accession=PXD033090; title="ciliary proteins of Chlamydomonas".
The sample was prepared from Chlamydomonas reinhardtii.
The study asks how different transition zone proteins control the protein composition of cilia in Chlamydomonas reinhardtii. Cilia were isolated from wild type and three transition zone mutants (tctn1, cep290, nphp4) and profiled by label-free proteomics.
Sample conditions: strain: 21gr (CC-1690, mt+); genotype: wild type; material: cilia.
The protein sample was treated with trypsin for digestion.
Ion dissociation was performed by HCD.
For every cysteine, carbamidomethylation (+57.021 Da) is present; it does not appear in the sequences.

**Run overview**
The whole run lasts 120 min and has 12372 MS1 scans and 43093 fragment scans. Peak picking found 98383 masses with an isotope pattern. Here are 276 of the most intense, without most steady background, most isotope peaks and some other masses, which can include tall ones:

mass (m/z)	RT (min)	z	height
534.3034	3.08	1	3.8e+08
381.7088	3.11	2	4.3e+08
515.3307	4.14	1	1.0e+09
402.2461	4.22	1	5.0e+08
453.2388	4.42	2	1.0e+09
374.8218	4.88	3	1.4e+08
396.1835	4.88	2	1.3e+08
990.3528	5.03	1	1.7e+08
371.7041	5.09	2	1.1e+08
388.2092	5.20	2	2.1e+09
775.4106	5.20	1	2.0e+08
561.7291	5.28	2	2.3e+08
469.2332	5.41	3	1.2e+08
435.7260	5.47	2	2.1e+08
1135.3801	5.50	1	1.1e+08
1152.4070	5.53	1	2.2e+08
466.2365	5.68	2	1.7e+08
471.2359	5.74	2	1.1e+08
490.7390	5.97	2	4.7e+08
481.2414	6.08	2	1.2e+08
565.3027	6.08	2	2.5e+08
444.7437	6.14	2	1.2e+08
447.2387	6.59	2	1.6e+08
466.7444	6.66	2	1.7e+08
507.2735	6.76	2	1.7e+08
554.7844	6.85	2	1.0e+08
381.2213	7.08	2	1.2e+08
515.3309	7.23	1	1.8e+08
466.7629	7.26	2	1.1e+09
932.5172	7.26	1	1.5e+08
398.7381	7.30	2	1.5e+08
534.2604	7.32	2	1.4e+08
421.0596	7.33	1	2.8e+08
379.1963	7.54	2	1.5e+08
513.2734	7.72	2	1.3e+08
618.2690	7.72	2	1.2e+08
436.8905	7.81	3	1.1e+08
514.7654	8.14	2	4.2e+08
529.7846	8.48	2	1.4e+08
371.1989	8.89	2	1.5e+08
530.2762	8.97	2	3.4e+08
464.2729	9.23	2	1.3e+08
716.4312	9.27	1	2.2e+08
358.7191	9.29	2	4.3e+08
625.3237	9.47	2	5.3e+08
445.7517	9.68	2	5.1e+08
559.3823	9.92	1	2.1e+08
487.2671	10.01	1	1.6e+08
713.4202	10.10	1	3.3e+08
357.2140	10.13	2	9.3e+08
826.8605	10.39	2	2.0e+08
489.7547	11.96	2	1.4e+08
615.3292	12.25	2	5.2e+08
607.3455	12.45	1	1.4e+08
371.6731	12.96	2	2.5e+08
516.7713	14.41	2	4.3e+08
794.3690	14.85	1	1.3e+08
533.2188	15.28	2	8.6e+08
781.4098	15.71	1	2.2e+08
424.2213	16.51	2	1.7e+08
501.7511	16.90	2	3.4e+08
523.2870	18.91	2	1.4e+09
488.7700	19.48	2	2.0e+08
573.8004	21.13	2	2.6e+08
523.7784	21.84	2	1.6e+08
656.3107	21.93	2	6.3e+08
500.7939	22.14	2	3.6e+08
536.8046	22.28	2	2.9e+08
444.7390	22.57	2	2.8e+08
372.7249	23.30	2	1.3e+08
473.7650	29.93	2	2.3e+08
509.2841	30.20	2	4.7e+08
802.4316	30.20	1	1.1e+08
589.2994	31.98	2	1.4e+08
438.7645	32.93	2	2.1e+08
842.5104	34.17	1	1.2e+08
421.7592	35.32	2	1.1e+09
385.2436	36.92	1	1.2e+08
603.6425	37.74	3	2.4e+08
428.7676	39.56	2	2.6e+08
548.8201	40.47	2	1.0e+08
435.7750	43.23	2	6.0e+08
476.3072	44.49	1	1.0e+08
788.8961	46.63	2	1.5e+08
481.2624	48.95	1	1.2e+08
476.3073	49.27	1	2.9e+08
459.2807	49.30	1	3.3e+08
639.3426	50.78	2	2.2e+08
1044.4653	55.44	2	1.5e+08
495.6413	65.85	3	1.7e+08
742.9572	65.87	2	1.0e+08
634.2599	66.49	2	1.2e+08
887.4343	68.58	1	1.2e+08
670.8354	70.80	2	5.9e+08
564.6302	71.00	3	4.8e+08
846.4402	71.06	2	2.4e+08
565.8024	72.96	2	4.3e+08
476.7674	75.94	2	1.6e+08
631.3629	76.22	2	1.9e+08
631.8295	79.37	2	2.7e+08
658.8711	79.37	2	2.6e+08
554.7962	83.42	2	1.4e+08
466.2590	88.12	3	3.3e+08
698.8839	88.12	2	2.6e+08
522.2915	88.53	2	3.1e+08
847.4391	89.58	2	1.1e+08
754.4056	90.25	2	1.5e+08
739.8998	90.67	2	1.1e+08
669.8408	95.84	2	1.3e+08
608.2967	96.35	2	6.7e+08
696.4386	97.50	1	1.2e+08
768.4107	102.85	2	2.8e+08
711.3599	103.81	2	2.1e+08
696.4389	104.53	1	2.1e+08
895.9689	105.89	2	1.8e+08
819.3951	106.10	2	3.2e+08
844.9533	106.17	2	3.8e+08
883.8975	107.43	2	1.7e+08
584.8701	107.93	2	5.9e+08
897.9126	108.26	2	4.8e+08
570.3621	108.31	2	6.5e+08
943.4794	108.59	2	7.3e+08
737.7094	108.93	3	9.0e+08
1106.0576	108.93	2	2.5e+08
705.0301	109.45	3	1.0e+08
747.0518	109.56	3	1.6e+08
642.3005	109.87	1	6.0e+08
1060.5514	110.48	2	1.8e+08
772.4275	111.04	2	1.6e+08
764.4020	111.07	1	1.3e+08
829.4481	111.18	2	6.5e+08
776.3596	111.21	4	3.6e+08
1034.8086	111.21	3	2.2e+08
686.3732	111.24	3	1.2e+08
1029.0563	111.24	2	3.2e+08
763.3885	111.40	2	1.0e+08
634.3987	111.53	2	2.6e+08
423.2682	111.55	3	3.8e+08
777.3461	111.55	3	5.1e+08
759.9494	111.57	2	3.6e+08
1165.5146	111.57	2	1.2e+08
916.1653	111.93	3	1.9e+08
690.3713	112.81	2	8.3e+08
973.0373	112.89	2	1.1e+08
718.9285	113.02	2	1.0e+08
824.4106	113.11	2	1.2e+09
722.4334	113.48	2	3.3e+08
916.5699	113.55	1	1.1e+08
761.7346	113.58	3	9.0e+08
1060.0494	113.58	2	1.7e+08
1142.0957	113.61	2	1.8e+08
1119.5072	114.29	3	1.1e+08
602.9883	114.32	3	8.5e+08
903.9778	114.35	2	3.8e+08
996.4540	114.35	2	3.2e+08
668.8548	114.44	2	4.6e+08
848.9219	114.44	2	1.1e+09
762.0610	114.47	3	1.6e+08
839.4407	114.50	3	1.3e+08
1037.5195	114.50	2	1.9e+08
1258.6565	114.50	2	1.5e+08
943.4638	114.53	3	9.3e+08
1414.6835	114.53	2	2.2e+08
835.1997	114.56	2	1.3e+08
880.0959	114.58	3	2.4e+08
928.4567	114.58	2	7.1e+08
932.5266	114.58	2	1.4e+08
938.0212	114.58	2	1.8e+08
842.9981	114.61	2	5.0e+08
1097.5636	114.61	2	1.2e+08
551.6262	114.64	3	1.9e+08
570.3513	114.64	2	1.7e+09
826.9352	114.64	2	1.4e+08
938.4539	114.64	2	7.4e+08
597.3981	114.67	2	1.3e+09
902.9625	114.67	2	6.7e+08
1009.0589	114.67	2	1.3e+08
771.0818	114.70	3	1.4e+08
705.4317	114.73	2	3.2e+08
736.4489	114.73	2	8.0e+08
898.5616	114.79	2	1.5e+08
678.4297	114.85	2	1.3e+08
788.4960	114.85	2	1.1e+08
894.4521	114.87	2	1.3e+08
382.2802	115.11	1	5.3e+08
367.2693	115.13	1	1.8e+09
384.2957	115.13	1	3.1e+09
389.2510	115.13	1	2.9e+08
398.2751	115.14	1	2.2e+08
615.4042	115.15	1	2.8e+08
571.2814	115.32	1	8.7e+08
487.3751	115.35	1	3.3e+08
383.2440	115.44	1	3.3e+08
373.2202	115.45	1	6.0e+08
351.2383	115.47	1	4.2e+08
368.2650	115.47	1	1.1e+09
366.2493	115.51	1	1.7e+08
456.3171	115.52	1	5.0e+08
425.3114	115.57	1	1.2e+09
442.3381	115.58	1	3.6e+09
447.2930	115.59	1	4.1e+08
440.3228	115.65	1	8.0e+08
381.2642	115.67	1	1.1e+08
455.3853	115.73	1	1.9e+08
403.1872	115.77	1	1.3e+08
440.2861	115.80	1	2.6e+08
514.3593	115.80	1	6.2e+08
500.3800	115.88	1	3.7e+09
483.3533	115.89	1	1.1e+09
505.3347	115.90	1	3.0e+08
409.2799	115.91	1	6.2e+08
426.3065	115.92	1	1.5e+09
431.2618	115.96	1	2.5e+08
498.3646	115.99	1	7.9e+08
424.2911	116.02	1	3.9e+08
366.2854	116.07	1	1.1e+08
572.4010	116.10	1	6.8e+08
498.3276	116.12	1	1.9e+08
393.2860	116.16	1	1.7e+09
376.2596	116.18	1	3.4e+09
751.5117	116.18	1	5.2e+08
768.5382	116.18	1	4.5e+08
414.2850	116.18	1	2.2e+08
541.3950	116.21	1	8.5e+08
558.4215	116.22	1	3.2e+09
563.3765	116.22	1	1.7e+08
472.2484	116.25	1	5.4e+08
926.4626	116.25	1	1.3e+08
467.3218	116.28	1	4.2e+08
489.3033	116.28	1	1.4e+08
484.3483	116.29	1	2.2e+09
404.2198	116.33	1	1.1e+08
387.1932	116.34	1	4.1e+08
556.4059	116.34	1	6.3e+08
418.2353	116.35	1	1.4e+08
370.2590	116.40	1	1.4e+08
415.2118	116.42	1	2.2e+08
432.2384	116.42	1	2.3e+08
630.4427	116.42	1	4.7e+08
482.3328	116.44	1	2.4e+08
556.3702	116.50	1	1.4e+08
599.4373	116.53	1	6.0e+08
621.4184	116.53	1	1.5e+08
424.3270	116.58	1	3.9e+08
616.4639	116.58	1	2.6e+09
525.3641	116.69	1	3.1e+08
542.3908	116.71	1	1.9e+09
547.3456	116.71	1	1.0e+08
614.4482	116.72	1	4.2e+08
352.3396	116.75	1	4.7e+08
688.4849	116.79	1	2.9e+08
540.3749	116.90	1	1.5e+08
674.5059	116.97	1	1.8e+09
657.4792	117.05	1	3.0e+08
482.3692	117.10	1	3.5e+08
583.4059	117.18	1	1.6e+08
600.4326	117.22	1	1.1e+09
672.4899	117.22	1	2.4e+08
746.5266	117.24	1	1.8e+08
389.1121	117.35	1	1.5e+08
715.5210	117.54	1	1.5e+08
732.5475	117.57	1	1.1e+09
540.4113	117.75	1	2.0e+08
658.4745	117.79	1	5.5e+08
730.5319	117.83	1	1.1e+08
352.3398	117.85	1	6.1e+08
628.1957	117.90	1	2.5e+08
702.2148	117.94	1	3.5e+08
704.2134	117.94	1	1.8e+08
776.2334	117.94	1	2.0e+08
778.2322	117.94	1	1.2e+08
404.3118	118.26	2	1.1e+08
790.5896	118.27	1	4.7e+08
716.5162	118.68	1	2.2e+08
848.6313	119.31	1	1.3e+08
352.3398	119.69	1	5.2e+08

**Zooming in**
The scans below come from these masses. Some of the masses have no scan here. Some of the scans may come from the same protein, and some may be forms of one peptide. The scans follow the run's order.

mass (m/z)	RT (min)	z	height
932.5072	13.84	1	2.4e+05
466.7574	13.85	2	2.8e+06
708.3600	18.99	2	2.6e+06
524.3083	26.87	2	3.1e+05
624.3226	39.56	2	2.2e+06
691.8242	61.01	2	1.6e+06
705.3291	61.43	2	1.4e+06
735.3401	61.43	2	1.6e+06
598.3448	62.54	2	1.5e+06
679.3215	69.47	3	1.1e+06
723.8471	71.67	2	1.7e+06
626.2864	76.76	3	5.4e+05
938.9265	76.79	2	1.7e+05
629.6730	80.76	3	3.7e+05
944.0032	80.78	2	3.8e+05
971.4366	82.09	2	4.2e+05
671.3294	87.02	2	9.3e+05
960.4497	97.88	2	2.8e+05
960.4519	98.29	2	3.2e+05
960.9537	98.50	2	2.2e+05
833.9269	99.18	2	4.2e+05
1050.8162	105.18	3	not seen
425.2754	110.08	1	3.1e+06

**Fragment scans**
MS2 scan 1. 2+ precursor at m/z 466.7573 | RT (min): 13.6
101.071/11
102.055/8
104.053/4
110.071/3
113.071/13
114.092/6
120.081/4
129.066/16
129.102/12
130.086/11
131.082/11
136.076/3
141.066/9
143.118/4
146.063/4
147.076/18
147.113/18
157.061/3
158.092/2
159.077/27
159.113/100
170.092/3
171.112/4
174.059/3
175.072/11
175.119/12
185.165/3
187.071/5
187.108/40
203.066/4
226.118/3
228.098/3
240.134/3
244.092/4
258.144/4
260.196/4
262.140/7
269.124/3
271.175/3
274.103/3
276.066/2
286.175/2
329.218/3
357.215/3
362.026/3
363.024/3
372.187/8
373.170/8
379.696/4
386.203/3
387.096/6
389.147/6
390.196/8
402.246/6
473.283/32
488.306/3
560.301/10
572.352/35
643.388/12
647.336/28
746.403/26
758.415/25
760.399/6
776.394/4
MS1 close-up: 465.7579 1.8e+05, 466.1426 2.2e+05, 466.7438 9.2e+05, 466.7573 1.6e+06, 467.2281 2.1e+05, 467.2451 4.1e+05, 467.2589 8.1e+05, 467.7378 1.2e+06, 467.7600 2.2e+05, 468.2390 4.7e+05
Peptide: SVVSGIQDK
Conf.: 99%
Lower-ranked matches: none close
What each peak is: y1 (147.113); y2 (262.140); y3 (390.196); y5 (560.301); y6 (647.336); y7 (746.403); b2 (187.108); b3 (286.175); y1-H2O (129.102); y1-NH3 (130.086); y3-H2O (372.187); y3-NH3 (373.170); a2 (159.113); int(GI-CO) (143.118); int(GI) (171.112); int(SGI-H2O) (240.134); int(QD) (244.092); int(SGI) (258.144); int(VSGI) (357.215); int(SGIQ) (386.203); imm(Q) (101.071)

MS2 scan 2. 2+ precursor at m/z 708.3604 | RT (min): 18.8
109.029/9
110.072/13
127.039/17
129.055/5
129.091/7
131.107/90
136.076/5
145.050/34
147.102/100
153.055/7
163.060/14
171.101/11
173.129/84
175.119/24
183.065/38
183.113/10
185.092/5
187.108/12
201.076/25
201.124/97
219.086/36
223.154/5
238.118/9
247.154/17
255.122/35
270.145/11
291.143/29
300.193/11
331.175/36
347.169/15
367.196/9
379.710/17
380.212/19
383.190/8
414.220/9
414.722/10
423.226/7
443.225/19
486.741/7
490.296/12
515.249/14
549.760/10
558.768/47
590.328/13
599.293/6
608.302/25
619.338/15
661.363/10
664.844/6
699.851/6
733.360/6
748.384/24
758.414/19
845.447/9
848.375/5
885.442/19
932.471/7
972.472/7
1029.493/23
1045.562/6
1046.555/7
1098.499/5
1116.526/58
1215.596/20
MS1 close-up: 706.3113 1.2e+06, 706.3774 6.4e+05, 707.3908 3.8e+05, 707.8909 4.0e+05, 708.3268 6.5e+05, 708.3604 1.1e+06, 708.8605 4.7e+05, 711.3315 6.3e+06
Peptide: SLVSGSHEETTLR
Conf.: 99%
Lower-ranked matches: none close
What each peak is: y1 (175.119); y4 (490.296); y5 (619.338); y6 (748.384); y7 (885.442); y7(2+) (443.225); y8 (972.472); y8(2+) (486.741); y9 (1029.493); y9(2+) (515.249); y10 (1116.526); y10(2+) (558.768); y11 (1215.596); y11(2+) (608.302); y12(2+) (664.844); b2 (201.124); b3 (300.193); y10-H2O(2+) (549.760); y11-H2O(2+) (599.293); b2-H2O (183.113); a2 (173.129); parent-NH3(2+) (699.851); int(VS) (187.108); imm(H) (110.072)

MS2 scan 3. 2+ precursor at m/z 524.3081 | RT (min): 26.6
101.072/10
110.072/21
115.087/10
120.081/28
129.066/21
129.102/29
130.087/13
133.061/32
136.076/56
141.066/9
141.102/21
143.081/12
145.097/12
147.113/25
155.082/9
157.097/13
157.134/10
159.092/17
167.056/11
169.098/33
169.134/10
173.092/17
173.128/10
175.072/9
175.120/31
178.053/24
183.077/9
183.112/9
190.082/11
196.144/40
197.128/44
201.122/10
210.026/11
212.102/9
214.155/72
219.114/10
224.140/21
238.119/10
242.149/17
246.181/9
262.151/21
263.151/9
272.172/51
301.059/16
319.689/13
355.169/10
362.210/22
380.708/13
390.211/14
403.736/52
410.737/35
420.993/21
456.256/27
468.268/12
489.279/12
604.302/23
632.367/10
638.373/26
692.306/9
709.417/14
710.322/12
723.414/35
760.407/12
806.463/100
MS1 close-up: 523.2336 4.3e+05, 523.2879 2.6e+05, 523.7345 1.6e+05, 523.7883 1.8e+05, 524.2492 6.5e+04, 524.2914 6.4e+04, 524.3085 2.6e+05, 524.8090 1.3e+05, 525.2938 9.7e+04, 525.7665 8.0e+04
Peptide: QLPALGHGVR
Conf.: 99%
Lower-ranked matches: none close
What each peak is: y1 (175.120); y4 (468.268); y5(2+) (263.151); y6 (638.373); y6(2+) (319.689); y7 (709.417); y8 (806.463); y8(2+) (403.736); b2 (242.149); b2-H2O (224.140); a1 (101.072); a2 (214.155); imm(H) (110.072)

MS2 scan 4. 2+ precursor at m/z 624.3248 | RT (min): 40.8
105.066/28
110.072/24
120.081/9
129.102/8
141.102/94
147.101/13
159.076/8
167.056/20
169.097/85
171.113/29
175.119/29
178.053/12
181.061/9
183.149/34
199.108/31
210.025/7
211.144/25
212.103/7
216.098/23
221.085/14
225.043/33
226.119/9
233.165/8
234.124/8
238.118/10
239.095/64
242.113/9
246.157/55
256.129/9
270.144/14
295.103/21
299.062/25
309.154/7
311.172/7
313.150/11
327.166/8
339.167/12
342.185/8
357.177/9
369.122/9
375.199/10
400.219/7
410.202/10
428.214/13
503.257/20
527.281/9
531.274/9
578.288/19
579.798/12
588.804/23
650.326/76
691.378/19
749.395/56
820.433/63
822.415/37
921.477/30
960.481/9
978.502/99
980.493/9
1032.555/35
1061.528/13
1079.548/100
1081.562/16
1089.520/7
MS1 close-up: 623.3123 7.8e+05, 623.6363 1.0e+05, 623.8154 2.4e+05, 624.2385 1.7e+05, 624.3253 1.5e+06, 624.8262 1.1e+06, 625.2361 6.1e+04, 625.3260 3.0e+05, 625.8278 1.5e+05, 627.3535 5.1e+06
Peptide: APTGTAVFQEAR
Conf.: 99%
Lower-ranked matches: none close
What each peak is: y1 (175.119); y2 (246.157); y3 (375.199); y4 (503.257); y5 (650.326); y6 (749.395); y7 (820.433); y8 (921.477); y9 (978.502); y10 (1079.548); y11(2+) (588.804); b2 (169.097); b3 (270.144); b4 (327.166); b5 (428.214); y10-H2O (1061.528); y10-H2O(2+) (531.274); y11-H2O(2+) (579.798); b4-H2O (309.154); b5-H2O (410.202); a2 (141.102); a5 (400.219); int(TG) (159.076); int(AV) (171.113); int(PT) (199.108); int(PTG-H2O) (238.118); int(PTG) (256.129); int(PTGT) (357.177); int(PTGTAV) (527.281); imm(F) (120.081)

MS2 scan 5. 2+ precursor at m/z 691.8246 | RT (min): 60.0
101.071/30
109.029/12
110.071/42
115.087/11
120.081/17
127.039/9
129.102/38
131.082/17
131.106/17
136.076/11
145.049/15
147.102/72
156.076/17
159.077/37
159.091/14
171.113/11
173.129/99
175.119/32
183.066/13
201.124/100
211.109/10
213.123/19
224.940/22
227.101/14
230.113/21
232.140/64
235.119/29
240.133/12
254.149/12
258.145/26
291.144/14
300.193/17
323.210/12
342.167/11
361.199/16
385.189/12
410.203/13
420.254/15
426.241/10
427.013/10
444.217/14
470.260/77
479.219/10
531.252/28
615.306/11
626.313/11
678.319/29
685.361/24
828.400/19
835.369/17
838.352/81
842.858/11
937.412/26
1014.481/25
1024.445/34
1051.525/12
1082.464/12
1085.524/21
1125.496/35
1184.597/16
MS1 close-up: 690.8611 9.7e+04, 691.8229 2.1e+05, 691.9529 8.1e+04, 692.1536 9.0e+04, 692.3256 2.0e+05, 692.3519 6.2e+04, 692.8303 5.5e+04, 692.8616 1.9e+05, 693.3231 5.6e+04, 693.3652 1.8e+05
Peptide: SAVTSVCFSPDGR
Conf.: 99%
Lower-ranked matches: none close
What each peak is: y1 (175.119); y2 (232.140); y4 (444.217); y5 (531.252); y6 (678.319); y7 (838.352); y8 (937.412); y9 (1024.445); y10 (1125.496); b2 (159.077); b3 (258.145); b3-H2O (240.133); a2 (131.082); imm(F) (120.081)

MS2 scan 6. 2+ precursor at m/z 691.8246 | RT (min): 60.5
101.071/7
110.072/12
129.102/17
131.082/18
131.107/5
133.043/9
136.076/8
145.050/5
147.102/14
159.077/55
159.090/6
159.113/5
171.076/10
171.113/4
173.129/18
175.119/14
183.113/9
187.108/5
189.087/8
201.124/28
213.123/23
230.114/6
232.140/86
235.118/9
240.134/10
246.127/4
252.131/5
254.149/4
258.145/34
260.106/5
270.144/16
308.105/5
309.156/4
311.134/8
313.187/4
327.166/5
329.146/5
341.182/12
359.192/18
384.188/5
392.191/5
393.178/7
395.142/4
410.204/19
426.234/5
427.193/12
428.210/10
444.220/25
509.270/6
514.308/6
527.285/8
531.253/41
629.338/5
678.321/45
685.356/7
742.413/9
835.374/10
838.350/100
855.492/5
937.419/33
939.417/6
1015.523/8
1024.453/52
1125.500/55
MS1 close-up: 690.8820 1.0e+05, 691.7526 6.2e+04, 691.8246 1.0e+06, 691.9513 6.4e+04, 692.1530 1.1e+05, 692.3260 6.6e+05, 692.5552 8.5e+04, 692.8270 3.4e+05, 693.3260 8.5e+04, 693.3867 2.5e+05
The same precursor as scan 5. The peaks in common include that scan's y2, y4, y5, y6, y7, y8, y9 and y10.
Peptide: SAVTSVCFSPDGR
Conf.: 99%
Lower-ranked matches: none close
What each peak is: y1 (175.119); y2 (232.140); y4 (444.220); y5 (531.253); y6 (678.321); y7 (838.350); y8 (937.419); y9 (1024.453); y10 (1125.500); b2 (159.077); b3 (258.145); b4 (359.192); b9 (939.417); y4-NH3 (427.193); b3-H2O (240.134); b4-H2O (341.182); b5-H2O (428.210); b6-H2O (527.285); a2 (131.082); int(SV-CO) (159.113); int(TS-H2O) (171.076); int(AV) (171.113); int(VT-CO) (173.129); int(VT-H2O) (183.113); int(SV) (187.108); int(TS) (189.087); int(VT) (201.124); int(VC) (260.106); int(CF) (308.105); imm(C(cam)) (133.043)

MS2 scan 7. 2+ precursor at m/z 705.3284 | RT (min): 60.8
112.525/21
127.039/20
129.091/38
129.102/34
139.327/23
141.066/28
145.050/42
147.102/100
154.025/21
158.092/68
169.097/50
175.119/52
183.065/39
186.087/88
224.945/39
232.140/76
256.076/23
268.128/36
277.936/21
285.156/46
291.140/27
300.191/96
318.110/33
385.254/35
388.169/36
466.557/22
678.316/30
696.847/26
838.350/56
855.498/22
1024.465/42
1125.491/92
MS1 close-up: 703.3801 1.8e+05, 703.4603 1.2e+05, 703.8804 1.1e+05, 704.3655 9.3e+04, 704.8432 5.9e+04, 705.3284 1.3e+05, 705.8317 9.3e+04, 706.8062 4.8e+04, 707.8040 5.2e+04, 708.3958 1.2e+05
Peptide: NAVTSVCFSPDGR
Conf.: 99%
Lower-ranked matches: none close
What each peak is: y1 (175.119); y2 (232.140); y6 (678.316); y7 (838.350); y9 (1024.465); y10 (1125.491); b2 (186.087); b3 (285.156); b3-NH3 (268.128); a2 (158.092)

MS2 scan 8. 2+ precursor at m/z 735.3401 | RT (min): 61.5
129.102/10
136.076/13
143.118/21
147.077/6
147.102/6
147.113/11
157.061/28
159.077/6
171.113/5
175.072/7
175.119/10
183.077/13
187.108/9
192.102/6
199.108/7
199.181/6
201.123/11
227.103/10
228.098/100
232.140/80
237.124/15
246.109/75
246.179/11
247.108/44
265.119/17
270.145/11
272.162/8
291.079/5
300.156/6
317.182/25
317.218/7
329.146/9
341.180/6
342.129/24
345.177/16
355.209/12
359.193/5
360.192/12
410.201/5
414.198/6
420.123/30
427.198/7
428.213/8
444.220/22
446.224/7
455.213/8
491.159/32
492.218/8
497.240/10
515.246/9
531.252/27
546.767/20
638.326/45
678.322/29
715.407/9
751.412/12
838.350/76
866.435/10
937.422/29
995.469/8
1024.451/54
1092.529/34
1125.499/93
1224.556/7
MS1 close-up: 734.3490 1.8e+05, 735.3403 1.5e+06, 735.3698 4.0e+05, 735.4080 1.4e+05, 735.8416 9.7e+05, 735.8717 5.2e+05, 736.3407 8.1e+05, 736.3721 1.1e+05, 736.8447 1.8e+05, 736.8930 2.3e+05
Compared with scan 5, the neutral mass is about 87.03 Da heavier. Recurring here: that scan's y2, y4, y5, y6, y7, y8, y9 and y10. Shifted by that mass: scan 5's b2 to 246.109 (b3 here), b3 to 345.177 (b4 here).
Peptide: SSAVTSVCFSPDGR
Conf.: 99%
Lower-ranked matches: none close
What each peak is: y1 (175.119); y2 (232.140); y4 (444.220); y5 (531.252); y6 (678.322); y7 (838.350); y8 (937.422); y9 (1024.451); y10 (1125.499); y11 (1224.556); b2 (175.072); b3 (246.109); b4 (345.177); b5 (446.224); y4-NH3 (427.198); b2-H2O (157.061); b3-H2O (228.098); b5-H2O (428.213); b6-H2O (515.246); a2 (147.077); a4 (317.182); int(AV-CO) (143.118); int(SA) (159.077); int(AV) (171.113); int(SV) (187.108); int(VT) (201.123); int(AVT) (272.162); int(SAVT) (359.193)

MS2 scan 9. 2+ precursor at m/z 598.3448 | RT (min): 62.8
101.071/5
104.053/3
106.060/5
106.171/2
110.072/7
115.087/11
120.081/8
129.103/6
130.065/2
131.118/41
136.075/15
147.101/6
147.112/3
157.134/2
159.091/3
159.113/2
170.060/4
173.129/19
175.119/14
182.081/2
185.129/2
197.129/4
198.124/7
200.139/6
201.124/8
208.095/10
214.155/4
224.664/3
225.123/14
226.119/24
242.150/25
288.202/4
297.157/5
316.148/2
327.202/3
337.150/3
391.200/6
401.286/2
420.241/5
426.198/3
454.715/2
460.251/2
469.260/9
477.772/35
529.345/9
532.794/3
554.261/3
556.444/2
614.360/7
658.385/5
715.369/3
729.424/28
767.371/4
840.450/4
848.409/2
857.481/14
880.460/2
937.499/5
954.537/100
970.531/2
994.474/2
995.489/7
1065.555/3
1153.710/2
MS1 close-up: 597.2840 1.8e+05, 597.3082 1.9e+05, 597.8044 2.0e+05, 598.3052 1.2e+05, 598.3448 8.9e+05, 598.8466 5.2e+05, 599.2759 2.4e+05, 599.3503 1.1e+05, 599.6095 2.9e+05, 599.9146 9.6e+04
Peptide: LQPQAEQLLR
Conf.: 99%
Lower-ranked matches: none close
What each peak is: y1 (175.119); y2 (288.202); y3 (401.286); y4 (529.345); y5 (658.385); y6 (729.424); y7 (857.481); y8 (954.537); y8(2+) (477.772); b2 (242.150); y7-NH3 (840.450); y7-H2O(2+) (420.241); y8-NH3 (937.499); y8-NH3(2+) (469.260); y9-NH3 (1065.555); y9-H2O(2+) (532.794); b2-NH3 (225.123); a2 (214.155); int(QP-CO) (198.124); int(QP) (226.119); int(PQA) (297.157); int(PQAE) (426.198); imm(Q) (101.071)

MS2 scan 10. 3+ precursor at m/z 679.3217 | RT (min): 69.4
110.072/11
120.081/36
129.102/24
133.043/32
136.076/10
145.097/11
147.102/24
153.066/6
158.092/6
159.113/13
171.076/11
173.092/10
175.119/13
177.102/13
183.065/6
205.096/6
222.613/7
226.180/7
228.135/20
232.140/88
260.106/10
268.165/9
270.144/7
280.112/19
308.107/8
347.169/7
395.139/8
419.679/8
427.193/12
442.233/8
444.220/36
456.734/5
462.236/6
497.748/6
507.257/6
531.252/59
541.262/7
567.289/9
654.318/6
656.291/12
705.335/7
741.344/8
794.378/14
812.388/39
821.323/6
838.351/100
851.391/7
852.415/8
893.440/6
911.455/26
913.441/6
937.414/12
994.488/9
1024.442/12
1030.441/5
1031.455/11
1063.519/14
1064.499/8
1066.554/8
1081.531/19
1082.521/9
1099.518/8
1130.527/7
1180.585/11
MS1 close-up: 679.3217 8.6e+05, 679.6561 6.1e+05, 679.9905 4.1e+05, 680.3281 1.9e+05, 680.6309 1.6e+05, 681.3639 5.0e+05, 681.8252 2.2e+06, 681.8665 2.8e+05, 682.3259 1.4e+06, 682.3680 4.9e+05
Against scan 8, the neutral mass is about 566.28 Da heavier. Shared peaks include that scan's y1, y2, y4, y5, y7, y8 and y9. Moved by the same mass: that scan's b2 to 741.344 (b8 here), b3 to 812.388 (b9 here), b4 to 911.455 (b10 here).
Peptide: ATLSGHSSAVTSVCFSPDGR
Conf.: 99%
Lower-ranked matches: none close
What each peak is: y1 (175.119); y2 (232.140); y3 (347.169); y4 (444.220); y4(2+) (222.613); y5 (531.252); y7 (838.351); y7(2+) (419.679); y8 (937.414); y9 (1024.442); b2 (173.092); b6 (567.289); b7 (654.318); b8 (741.344); b9 (812.388); b10 (911.455); y1-NH3 (158.092); y4-NH3 (427.193); y7-NH3 (821.323); b3-H2O (268.165); b9-H2O (794.378); b10-H2O (893.440); b11-H2O (994.488); b11-H2O(2+) (497.748); b12-H2O (1081.531); b12-H2O(2+) (541.262); b13-H2O (1180.585); a2 (145.097); int(VC) (260.106); int(CF-CO) (280.112); int(CF) (308.107); int(CFS) (395.139); imm(H) (110.072); imm(F) (120.081); imm(C(cam)) (133.043)

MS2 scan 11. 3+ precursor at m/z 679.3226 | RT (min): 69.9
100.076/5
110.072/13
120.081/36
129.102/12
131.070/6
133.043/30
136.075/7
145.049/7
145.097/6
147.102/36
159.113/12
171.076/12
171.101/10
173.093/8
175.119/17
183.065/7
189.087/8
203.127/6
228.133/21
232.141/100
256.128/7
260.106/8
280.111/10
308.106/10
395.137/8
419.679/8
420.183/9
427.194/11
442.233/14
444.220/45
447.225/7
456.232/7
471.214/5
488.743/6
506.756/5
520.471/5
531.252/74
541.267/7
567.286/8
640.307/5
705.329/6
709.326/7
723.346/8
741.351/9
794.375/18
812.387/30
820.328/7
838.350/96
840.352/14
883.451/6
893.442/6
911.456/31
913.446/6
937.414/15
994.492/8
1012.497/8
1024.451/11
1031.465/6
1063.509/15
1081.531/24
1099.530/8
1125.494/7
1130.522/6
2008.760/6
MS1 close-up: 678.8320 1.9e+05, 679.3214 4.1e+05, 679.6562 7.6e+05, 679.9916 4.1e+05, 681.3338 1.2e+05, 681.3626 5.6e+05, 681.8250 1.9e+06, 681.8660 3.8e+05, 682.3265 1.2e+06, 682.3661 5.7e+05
The same precursor as scan 10. Recurring here: scan 10's y1, y2, y4, y5, y7, y7(2+), y8 and y9.
Peptide: ATLSGHSSAVTSVCFSPDGR
Conf.: 99%
Lower-ranked matches: none close
What each peak is: y1 (175.119); y2 (232.141); y4 (444.220); y5 (531.252); y7 (838.350); y7(2+) (419.679); y8 (937.414); y9 (1024.451); y10 (1125.494); b2 (173.093); b6 (567.286); b8 (741.351); b9 (812.387); b10 (911.456); b10(2+) (456.232); b11 (1012.497); b11(2+) (506.756); b12 (1099.530); y4-NH3 (427.194); b8-H2O (723.346); b9-H2O (794.375); b10-H2O (893.442); b10-H2O(2+) (447.225); b11-H2O (994.492); b12-H2O (1081.531); b12-H2O(2+) (541.267); a2 (145.097); int(TS-H2O) (171.076); int(TS) (189.087); int(VC) (260.106); int(CF-CO) (280.111); int(CF) (308.106); int(CFS) (395.137); imm(H) (110.072); imm(F) (120.081); imm(C(cam)) (133.043)

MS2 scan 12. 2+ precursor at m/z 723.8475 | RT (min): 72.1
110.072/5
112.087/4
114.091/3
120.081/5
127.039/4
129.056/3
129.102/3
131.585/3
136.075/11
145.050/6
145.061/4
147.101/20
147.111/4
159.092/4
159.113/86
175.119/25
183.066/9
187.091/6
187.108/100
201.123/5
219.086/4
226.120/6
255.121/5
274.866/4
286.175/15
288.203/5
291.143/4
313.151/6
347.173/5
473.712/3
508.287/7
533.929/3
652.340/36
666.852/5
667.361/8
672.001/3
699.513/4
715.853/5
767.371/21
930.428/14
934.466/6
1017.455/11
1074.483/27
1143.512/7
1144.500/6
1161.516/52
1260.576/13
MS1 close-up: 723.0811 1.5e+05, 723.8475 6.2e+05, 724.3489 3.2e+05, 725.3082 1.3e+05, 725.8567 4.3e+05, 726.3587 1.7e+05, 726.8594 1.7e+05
Peptide: SVVSGSYDGSFSVR
Conf.: 99%
Lower-ranked matches: none close
What each peak is: y1 (175.119); y4 (508.287); y6 (652.340); y7 (767.371); y8 (930.428); y9 (1017.455); y10 (1074.483); y11 (1161.516); y12 (1260.576); b2 (187.108); b3 (286.175); y11-H2O (1143.512); y11-NH3 (1144.500); a2 (159.113); int(SG) (145.061); imm(R-NH3) (112.087); imm(F) (120.081); imm(Y) (136.075)

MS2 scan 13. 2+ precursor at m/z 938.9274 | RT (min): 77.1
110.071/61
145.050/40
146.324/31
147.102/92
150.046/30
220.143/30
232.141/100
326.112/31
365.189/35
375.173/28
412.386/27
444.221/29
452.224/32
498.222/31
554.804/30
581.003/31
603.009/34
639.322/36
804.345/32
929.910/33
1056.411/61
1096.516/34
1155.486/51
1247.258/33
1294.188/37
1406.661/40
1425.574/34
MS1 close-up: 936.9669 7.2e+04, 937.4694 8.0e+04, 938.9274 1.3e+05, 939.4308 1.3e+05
Peptide: LGGHSGNVVSMCFSPDGR
Conf.: 90%
Lower-ranked matches: none close
What each peak is: y2 (232.141); y4 (444.221); y9 (1056.411); y10 (1155.486); b4 (365.189); b5 (452.224); parent-H2O(2+) (929.910); imm(H) (110.071)

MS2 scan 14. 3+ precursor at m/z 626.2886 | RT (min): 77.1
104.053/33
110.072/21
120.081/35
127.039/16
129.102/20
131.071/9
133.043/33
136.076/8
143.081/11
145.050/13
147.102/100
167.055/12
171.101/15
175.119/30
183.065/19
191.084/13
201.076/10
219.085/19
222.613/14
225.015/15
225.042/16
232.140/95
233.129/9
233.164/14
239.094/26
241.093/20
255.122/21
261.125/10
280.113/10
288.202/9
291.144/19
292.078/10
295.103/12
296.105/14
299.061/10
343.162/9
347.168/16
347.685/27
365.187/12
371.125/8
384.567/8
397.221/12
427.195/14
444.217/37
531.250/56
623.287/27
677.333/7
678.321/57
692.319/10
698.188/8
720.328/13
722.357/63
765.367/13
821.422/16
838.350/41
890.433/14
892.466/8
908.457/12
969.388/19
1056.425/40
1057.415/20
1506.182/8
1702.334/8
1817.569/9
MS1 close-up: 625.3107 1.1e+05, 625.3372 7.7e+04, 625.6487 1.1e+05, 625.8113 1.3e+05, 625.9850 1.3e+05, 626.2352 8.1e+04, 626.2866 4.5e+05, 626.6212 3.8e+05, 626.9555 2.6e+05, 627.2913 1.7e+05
Same neutral mass as scan 13, in a different charge state and at about the same time. The peaks in common include scan 13's b4, y2, y4 and y9.
Peptide: LGGHSGNVVSMCFSPDGR
Conf.: 99%
Lower-ranked matches: none close
What each peak is: y1 (175.119); y2 (232.140); y3 (347.168); y4 (444.217); y4(2+) (222.613); y5 (531.250); y6 (678.321); y7 (838.350); y8 (969.388); y9 (1056.425); b4 (365.187); b6(2+) (255.122); b7 (623.287); b8 (722.357); b9 (821.422); b10 (908.457); y4-NH3 (427.195); b10-H2O (890.433); int(MC) (292.078); imm(M) (104.053); imm(H) (110.072); imm(F) (120.081); imm(C(cam)) (133.043)

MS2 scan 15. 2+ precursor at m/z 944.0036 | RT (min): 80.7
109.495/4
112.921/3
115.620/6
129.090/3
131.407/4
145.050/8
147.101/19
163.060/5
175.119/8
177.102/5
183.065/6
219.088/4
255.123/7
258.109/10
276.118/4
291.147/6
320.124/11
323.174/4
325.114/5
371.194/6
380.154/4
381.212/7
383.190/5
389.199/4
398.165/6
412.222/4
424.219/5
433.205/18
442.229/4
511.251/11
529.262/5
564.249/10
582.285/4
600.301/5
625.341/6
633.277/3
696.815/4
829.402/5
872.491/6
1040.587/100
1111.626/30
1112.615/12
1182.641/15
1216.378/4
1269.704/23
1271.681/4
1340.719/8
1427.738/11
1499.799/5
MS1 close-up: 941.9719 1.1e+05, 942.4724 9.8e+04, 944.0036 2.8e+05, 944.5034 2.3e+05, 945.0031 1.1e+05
Peptide: STSIASASAAPAGGAVATAVAR
Conf.: 90%
Lower-ranked matches: none close
What each peak is: y1 (175.119); y10 (872.491); y12 (1040.587); y13 (1111.626); y14 (1182.641); y15 (1269.704); y16 (1340.719); y17 (1427.738); b3 (276.118); b4 (389.199); b3-H2O (258.109); b4-H2O (371.194); b5-H2O (442.229); b6-H2O (529.262); b7-H2O (600.301); b10-H2O (829.402)

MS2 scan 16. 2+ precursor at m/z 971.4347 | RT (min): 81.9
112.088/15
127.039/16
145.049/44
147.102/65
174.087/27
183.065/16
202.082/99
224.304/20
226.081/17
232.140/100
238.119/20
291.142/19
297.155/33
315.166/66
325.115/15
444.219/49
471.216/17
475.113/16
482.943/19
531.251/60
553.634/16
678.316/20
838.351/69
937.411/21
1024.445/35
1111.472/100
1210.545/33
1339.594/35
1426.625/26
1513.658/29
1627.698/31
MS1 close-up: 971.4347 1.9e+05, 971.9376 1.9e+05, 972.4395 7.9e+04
Peptide: NSINSSEVSSVCFSPDGR
Conf.: 99%
Lower-ranked matches: none close
What each peak is: y2 (232.140); y4 (444.219); y5 (531.251); y6 (678.316); y7 (838.351); y8 (937.411); y9 (1024.445); y10 (1111.472); y11 (1210.545); y12 (1339.594); y13 (1426.625); y14 (1513.658); y15 (1627.698); b2 (202.082); b3 (315.166); b3-H2O (297.155); a2 (174.087); imm(R-NH3) (112.088)

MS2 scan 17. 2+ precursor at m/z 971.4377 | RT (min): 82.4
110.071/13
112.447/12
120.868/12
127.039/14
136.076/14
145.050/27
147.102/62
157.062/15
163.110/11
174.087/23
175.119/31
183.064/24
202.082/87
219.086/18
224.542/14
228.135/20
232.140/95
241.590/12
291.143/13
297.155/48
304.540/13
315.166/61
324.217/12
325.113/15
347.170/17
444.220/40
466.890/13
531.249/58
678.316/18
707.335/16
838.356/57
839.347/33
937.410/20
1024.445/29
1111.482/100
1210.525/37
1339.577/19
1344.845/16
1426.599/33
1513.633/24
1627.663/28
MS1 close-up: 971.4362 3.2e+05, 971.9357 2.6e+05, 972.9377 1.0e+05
Same precursor as scan 16. Shared peaks include scan 16's y6, y7, y8, y9, y10, y12, y13 and y14.
Peptide: NSINSSEVSSVCFSPDGR
Conf.: 99%
Lower-ranked matches: none close
What each peak is: y1 (175.119); y2 (232.140); y3 (347.170); y4 (444.220); y5 (531.249); y6 (678.316); y7 (838.356); y8 (937.410); y9 (1024.445); y10 (1111.482); y12 (1339.577); y13 (1426.599); y14 (1513.633); b2 (202.082); b3 (315.166); b3-H2O (297.155); a2 (174.087); int(IN) (228.135)

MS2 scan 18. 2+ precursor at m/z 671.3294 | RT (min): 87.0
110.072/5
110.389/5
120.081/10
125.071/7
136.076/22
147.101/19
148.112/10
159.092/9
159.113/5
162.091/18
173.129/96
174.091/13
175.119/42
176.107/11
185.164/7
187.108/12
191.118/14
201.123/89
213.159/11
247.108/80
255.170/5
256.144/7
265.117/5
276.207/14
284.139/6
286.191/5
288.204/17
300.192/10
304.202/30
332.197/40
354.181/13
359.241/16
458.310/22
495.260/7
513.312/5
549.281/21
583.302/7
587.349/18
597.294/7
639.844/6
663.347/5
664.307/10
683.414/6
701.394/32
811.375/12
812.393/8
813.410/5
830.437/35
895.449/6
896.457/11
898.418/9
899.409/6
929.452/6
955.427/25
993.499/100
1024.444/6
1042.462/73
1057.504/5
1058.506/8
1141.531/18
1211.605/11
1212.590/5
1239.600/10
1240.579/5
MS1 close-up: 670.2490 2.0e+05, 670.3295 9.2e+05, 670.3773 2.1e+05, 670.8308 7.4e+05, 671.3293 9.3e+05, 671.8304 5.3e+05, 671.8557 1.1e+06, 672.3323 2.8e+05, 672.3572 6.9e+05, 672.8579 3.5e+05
Peptide: SLVSGSFDCTLR
Conf.: 99%
Lower-ranked matches: none close
What each peak is: y1 (175.119); y2 (288.204); y4 (549.281); y5 (664.307); y6 (811.375); y8 (955.427); y9 (1042.462); y10 (1141.531); b2 (201.123); b3 (300.192); y9-H2O (1024.444); a2 (173.129); imm(F) (120.081)

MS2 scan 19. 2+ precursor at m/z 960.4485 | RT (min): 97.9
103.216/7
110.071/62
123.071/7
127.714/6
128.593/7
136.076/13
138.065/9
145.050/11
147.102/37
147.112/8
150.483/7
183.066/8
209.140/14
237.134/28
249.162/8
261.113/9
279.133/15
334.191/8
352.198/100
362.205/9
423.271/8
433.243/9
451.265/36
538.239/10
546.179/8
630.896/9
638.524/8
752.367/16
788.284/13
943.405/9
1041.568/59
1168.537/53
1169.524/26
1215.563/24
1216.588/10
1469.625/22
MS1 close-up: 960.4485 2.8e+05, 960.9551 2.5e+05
Peptide: TLHVWDPASGEYMANTK
Conf.: 85%
Lower-ranked matches: none close
What each peak is: y1 (147.112); y3 (362.205); y4 (433.243); y11 (1168.537); y13 (1469.625); b3 (352.198); b4 (451.265); b6 (752.367); b3-H2O (334.191); a4 (423.271); int(HV-CO) (209.140); int(HV) (237.134); int(HVWD) (538.239); imm(H) (110.071); imm(Y) (136.076)

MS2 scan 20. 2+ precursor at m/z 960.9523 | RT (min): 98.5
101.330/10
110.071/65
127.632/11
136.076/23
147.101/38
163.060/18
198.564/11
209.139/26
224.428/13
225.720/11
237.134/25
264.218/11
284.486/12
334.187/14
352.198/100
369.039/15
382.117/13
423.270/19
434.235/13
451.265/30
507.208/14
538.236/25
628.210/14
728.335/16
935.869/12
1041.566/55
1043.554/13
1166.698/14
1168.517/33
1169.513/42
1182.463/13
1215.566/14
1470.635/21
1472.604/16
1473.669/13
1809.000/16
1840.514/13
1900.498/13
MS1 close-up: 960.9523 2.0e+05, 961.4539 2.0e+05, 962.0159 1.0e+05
Relative to scan 19, the neutral mass is about 1.01 Da heavier. Recurring here: scan 19's b3 and b4. Moved by the same mass: scan 19's y13 to 1470.635.
Peptide: TLHVWDPASGEYMAN[+0.9840]TK
Conf.: 65%
Lower-ranked matches: none close
What each peak is: y6 (728.335); y11 (1169.513); y13 (1470.635); b3 (352.198); b4 (451.265); b3-H2O (334.187); a4 (423.270); int(HVWD) (538.236); imm(H) (110.071); imm(Y) (136.076)

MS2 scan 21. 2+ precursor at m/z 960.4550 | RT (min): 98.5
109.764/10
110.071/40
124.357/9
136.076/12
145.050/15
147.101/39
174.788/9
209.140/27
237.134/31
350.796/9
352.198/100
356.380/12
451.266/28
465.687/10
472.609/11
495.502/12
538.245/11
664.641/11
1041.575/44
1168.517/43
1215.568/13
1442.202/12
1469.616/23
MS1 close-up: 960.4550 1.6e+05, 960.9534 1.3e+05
Same precursor as scan 19. Shared peaks include scan 19's b3, b4, y11 and y13.
Peptide: TLHVWDPASGEYMANTK
Conf.: 60%
Lower-ranked matches: none close
What each peak is: y11 (1168.517); y13 (1469.616); b3 (352.198); b4 (451.266); int(HV-CO) (209.140); int(HV) (237.134); imm(H) (110.071); imm(Y) (136.076)

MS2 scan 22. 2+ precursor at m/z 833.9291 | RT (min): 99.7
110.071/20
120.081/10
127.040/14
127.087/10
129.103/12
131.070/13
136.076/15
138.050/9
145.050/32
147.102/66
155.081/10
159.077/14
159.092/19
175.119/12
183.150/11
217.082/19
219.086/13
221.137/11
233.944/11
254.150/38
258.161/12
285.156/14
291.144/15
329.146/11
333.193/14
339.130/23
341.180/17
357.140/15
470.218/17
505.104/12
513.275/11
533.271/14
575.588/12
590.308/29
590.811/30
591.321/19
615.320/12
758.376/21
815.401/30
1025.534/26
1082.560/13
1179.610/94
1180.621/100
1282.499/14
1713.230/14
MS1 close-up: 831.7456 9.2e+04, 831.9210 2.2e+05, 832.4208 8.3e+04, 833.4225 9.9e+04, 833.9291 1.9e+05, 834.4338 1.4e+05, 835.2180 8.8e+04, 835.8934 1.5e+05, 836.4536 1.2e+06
Peptide: ASISEPGPLGPQAEWK
Conf.: 99%
Lower-ranked matches: none close
What each peak is: y2 (333.193); y4 (533.271); y6 (758.376); y7 (815.401); y9 (1025.534); y9(2+) (513.275); y10 (1082.560); y11 (1179.610); y11(2+) (590.308); b2 (159.077); y1-H2O (129.103); b3-H2O (254.150); b4-H2O (341.180); b5-H2O (470.218); int(QAE) (329.146); imm(W) (159.092); y11(2+) isotope (590.811); y11 isotope (1180.621)

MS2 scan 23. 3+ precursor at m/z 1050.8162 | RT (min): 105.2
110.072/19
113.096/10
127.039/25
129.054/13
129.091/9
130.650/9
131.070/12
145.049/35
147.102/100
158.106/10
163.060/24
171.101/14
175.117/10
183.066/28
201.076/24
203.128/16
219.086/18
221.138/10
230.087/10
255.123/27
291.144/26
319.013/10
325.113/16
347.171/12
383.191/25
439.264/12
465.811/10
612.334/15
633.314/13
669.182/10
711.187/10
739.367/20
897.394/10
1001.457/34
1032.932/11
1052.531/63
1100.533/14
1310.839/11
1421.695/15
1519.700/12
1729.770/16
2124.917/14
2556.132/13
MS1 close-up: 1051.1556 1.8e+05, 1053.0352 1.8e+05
Peptide: LSGHSSAVTSVCFSPDGCSLVSGSHDETLR at M+1
Conf.: 60%
Lower-ranked matches: none close
What each peak is: y1 (175.117); y5 (633.314); y9 (1001.457); y10 (1100.533); y16 (1729.770); b8 (739.367); y8-NH3 (897.394); imm(H) (110.072)

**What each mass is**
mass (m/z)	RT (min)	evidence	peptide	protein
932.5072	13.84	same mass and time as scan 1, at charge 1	SVVSGIQDK	Uncharacterized protein (A0A2K3DGQ3)
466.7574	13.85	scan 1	SVVSGIQDK	Uncharacterized protein (A0A2K3DGQ3)
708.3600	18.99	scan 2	SLVSGSHEETTLR	Uncharacterized protein (A0A2K3DGQ3)
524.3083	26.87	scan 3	QLPALGHGVR	Uncharacterized protein (A0A2K3DNL9)
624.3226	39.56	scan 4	APTGTAVFQEAR	Uncharacterized protein (A0A2K3DGQ3)
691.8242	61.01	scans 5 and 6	SAVTSVCFSPDGR	Uncharacterized protein (A0A2K3DGQ3)
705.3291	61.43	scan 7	NAVTSVCFSPDGR	Uncharacterized protein (A0A2K3DGQ3)
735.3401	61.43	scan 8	SSAVTSVCFSPDGR	Uncharacterized protein (A0A2K3DGQ3)
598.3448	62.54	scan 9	LQPQAEQLLR	Uncharacterized protein (A0A2K3DNL9)
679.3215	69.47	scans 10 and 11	ATLSGHSSAVTSVCFSPDGR	Uncharacterized protein (A0A2K3DGQ3)
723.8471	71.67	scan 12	SVVSGSYDGSFSVR	Uncharacterized protein (A0A2K3DGQ3)
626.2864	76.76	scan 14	LGGHSGNVVSMCFSPDGR	Uncharacterized protein (A0A2K3DGQ3)
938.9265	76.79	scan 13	LGGHSGNVVSMCFSPDGR	Uncharacterized protein (A0A2K3DGQ3)
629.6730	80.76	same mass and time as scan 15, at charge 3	STSIASASAAPAGGAVATAVAR	Uncharacterized protein (A0A2K3DNL9)
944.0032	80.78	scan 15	STSIASASAAPAGGAVATAVAR	Uncharacterized protein (A0A2K3DNL9)
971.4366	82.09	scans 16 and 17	NSINSSEVSSVCFSPDGR	Uncharacterized protein (A0A2K3DGQ3)
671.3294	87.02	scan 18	SLVSGSFDCTLR	Uncharacterized protein (A0A2K3DGQ3)
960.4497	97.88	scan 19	TLHVWDPASGEYMANTK	Uncharacterized protein (A0A2K3DGQ3)
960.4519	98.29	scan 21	TLHVWDPASGEYMANTK (uncertain)	Uncharacterized protein (A0A2K3DGQ3), if the peptide is right
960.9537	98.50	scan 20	TLHVWDPASGEYMAN[+0.9840]TK (uncertain)	Uncharacterized protein (A0A2K3DGQ3), if the peptide is right
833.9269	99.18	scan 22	ASISEPGPLGPQAEWK	Uncharacterized protein (A0A2K3DNL9)
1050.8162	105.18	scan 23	LSGHSSAVTSVCFSPDGCSLVSGSHDETLR at M+1 (uncertain)	Uncharacterized protein (A0A2K3DGQ3), if the peptide is right
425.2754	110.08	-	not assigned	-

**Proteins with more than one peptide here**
- Scans 1, 2, 4, 5, 6, 7, 8, 10, 11, 12, 13, 14, 16, 17, 18 and 19: 12 peptides of Uncharacterized protein (CHLRE_08g364000v5, A0A2K3DGQ3). These scans cover residues 1377-1388, 1429-1441, 1464-1483, 1592-1623, 1657-1665, 1708-1724, 1743-1755, 1773-1790 and 1961-1972 of its 2032 residues. Scans 20, 21 and 23 may belong here too.
- Scans 3, 9, 15 and 22: 4 peptides of Uncharacterized protein (CHLRE_06g275250v5, A0A2K3DNL9). These scans cover residues 166-175, 262-283 and 532-557 of its 667 residues.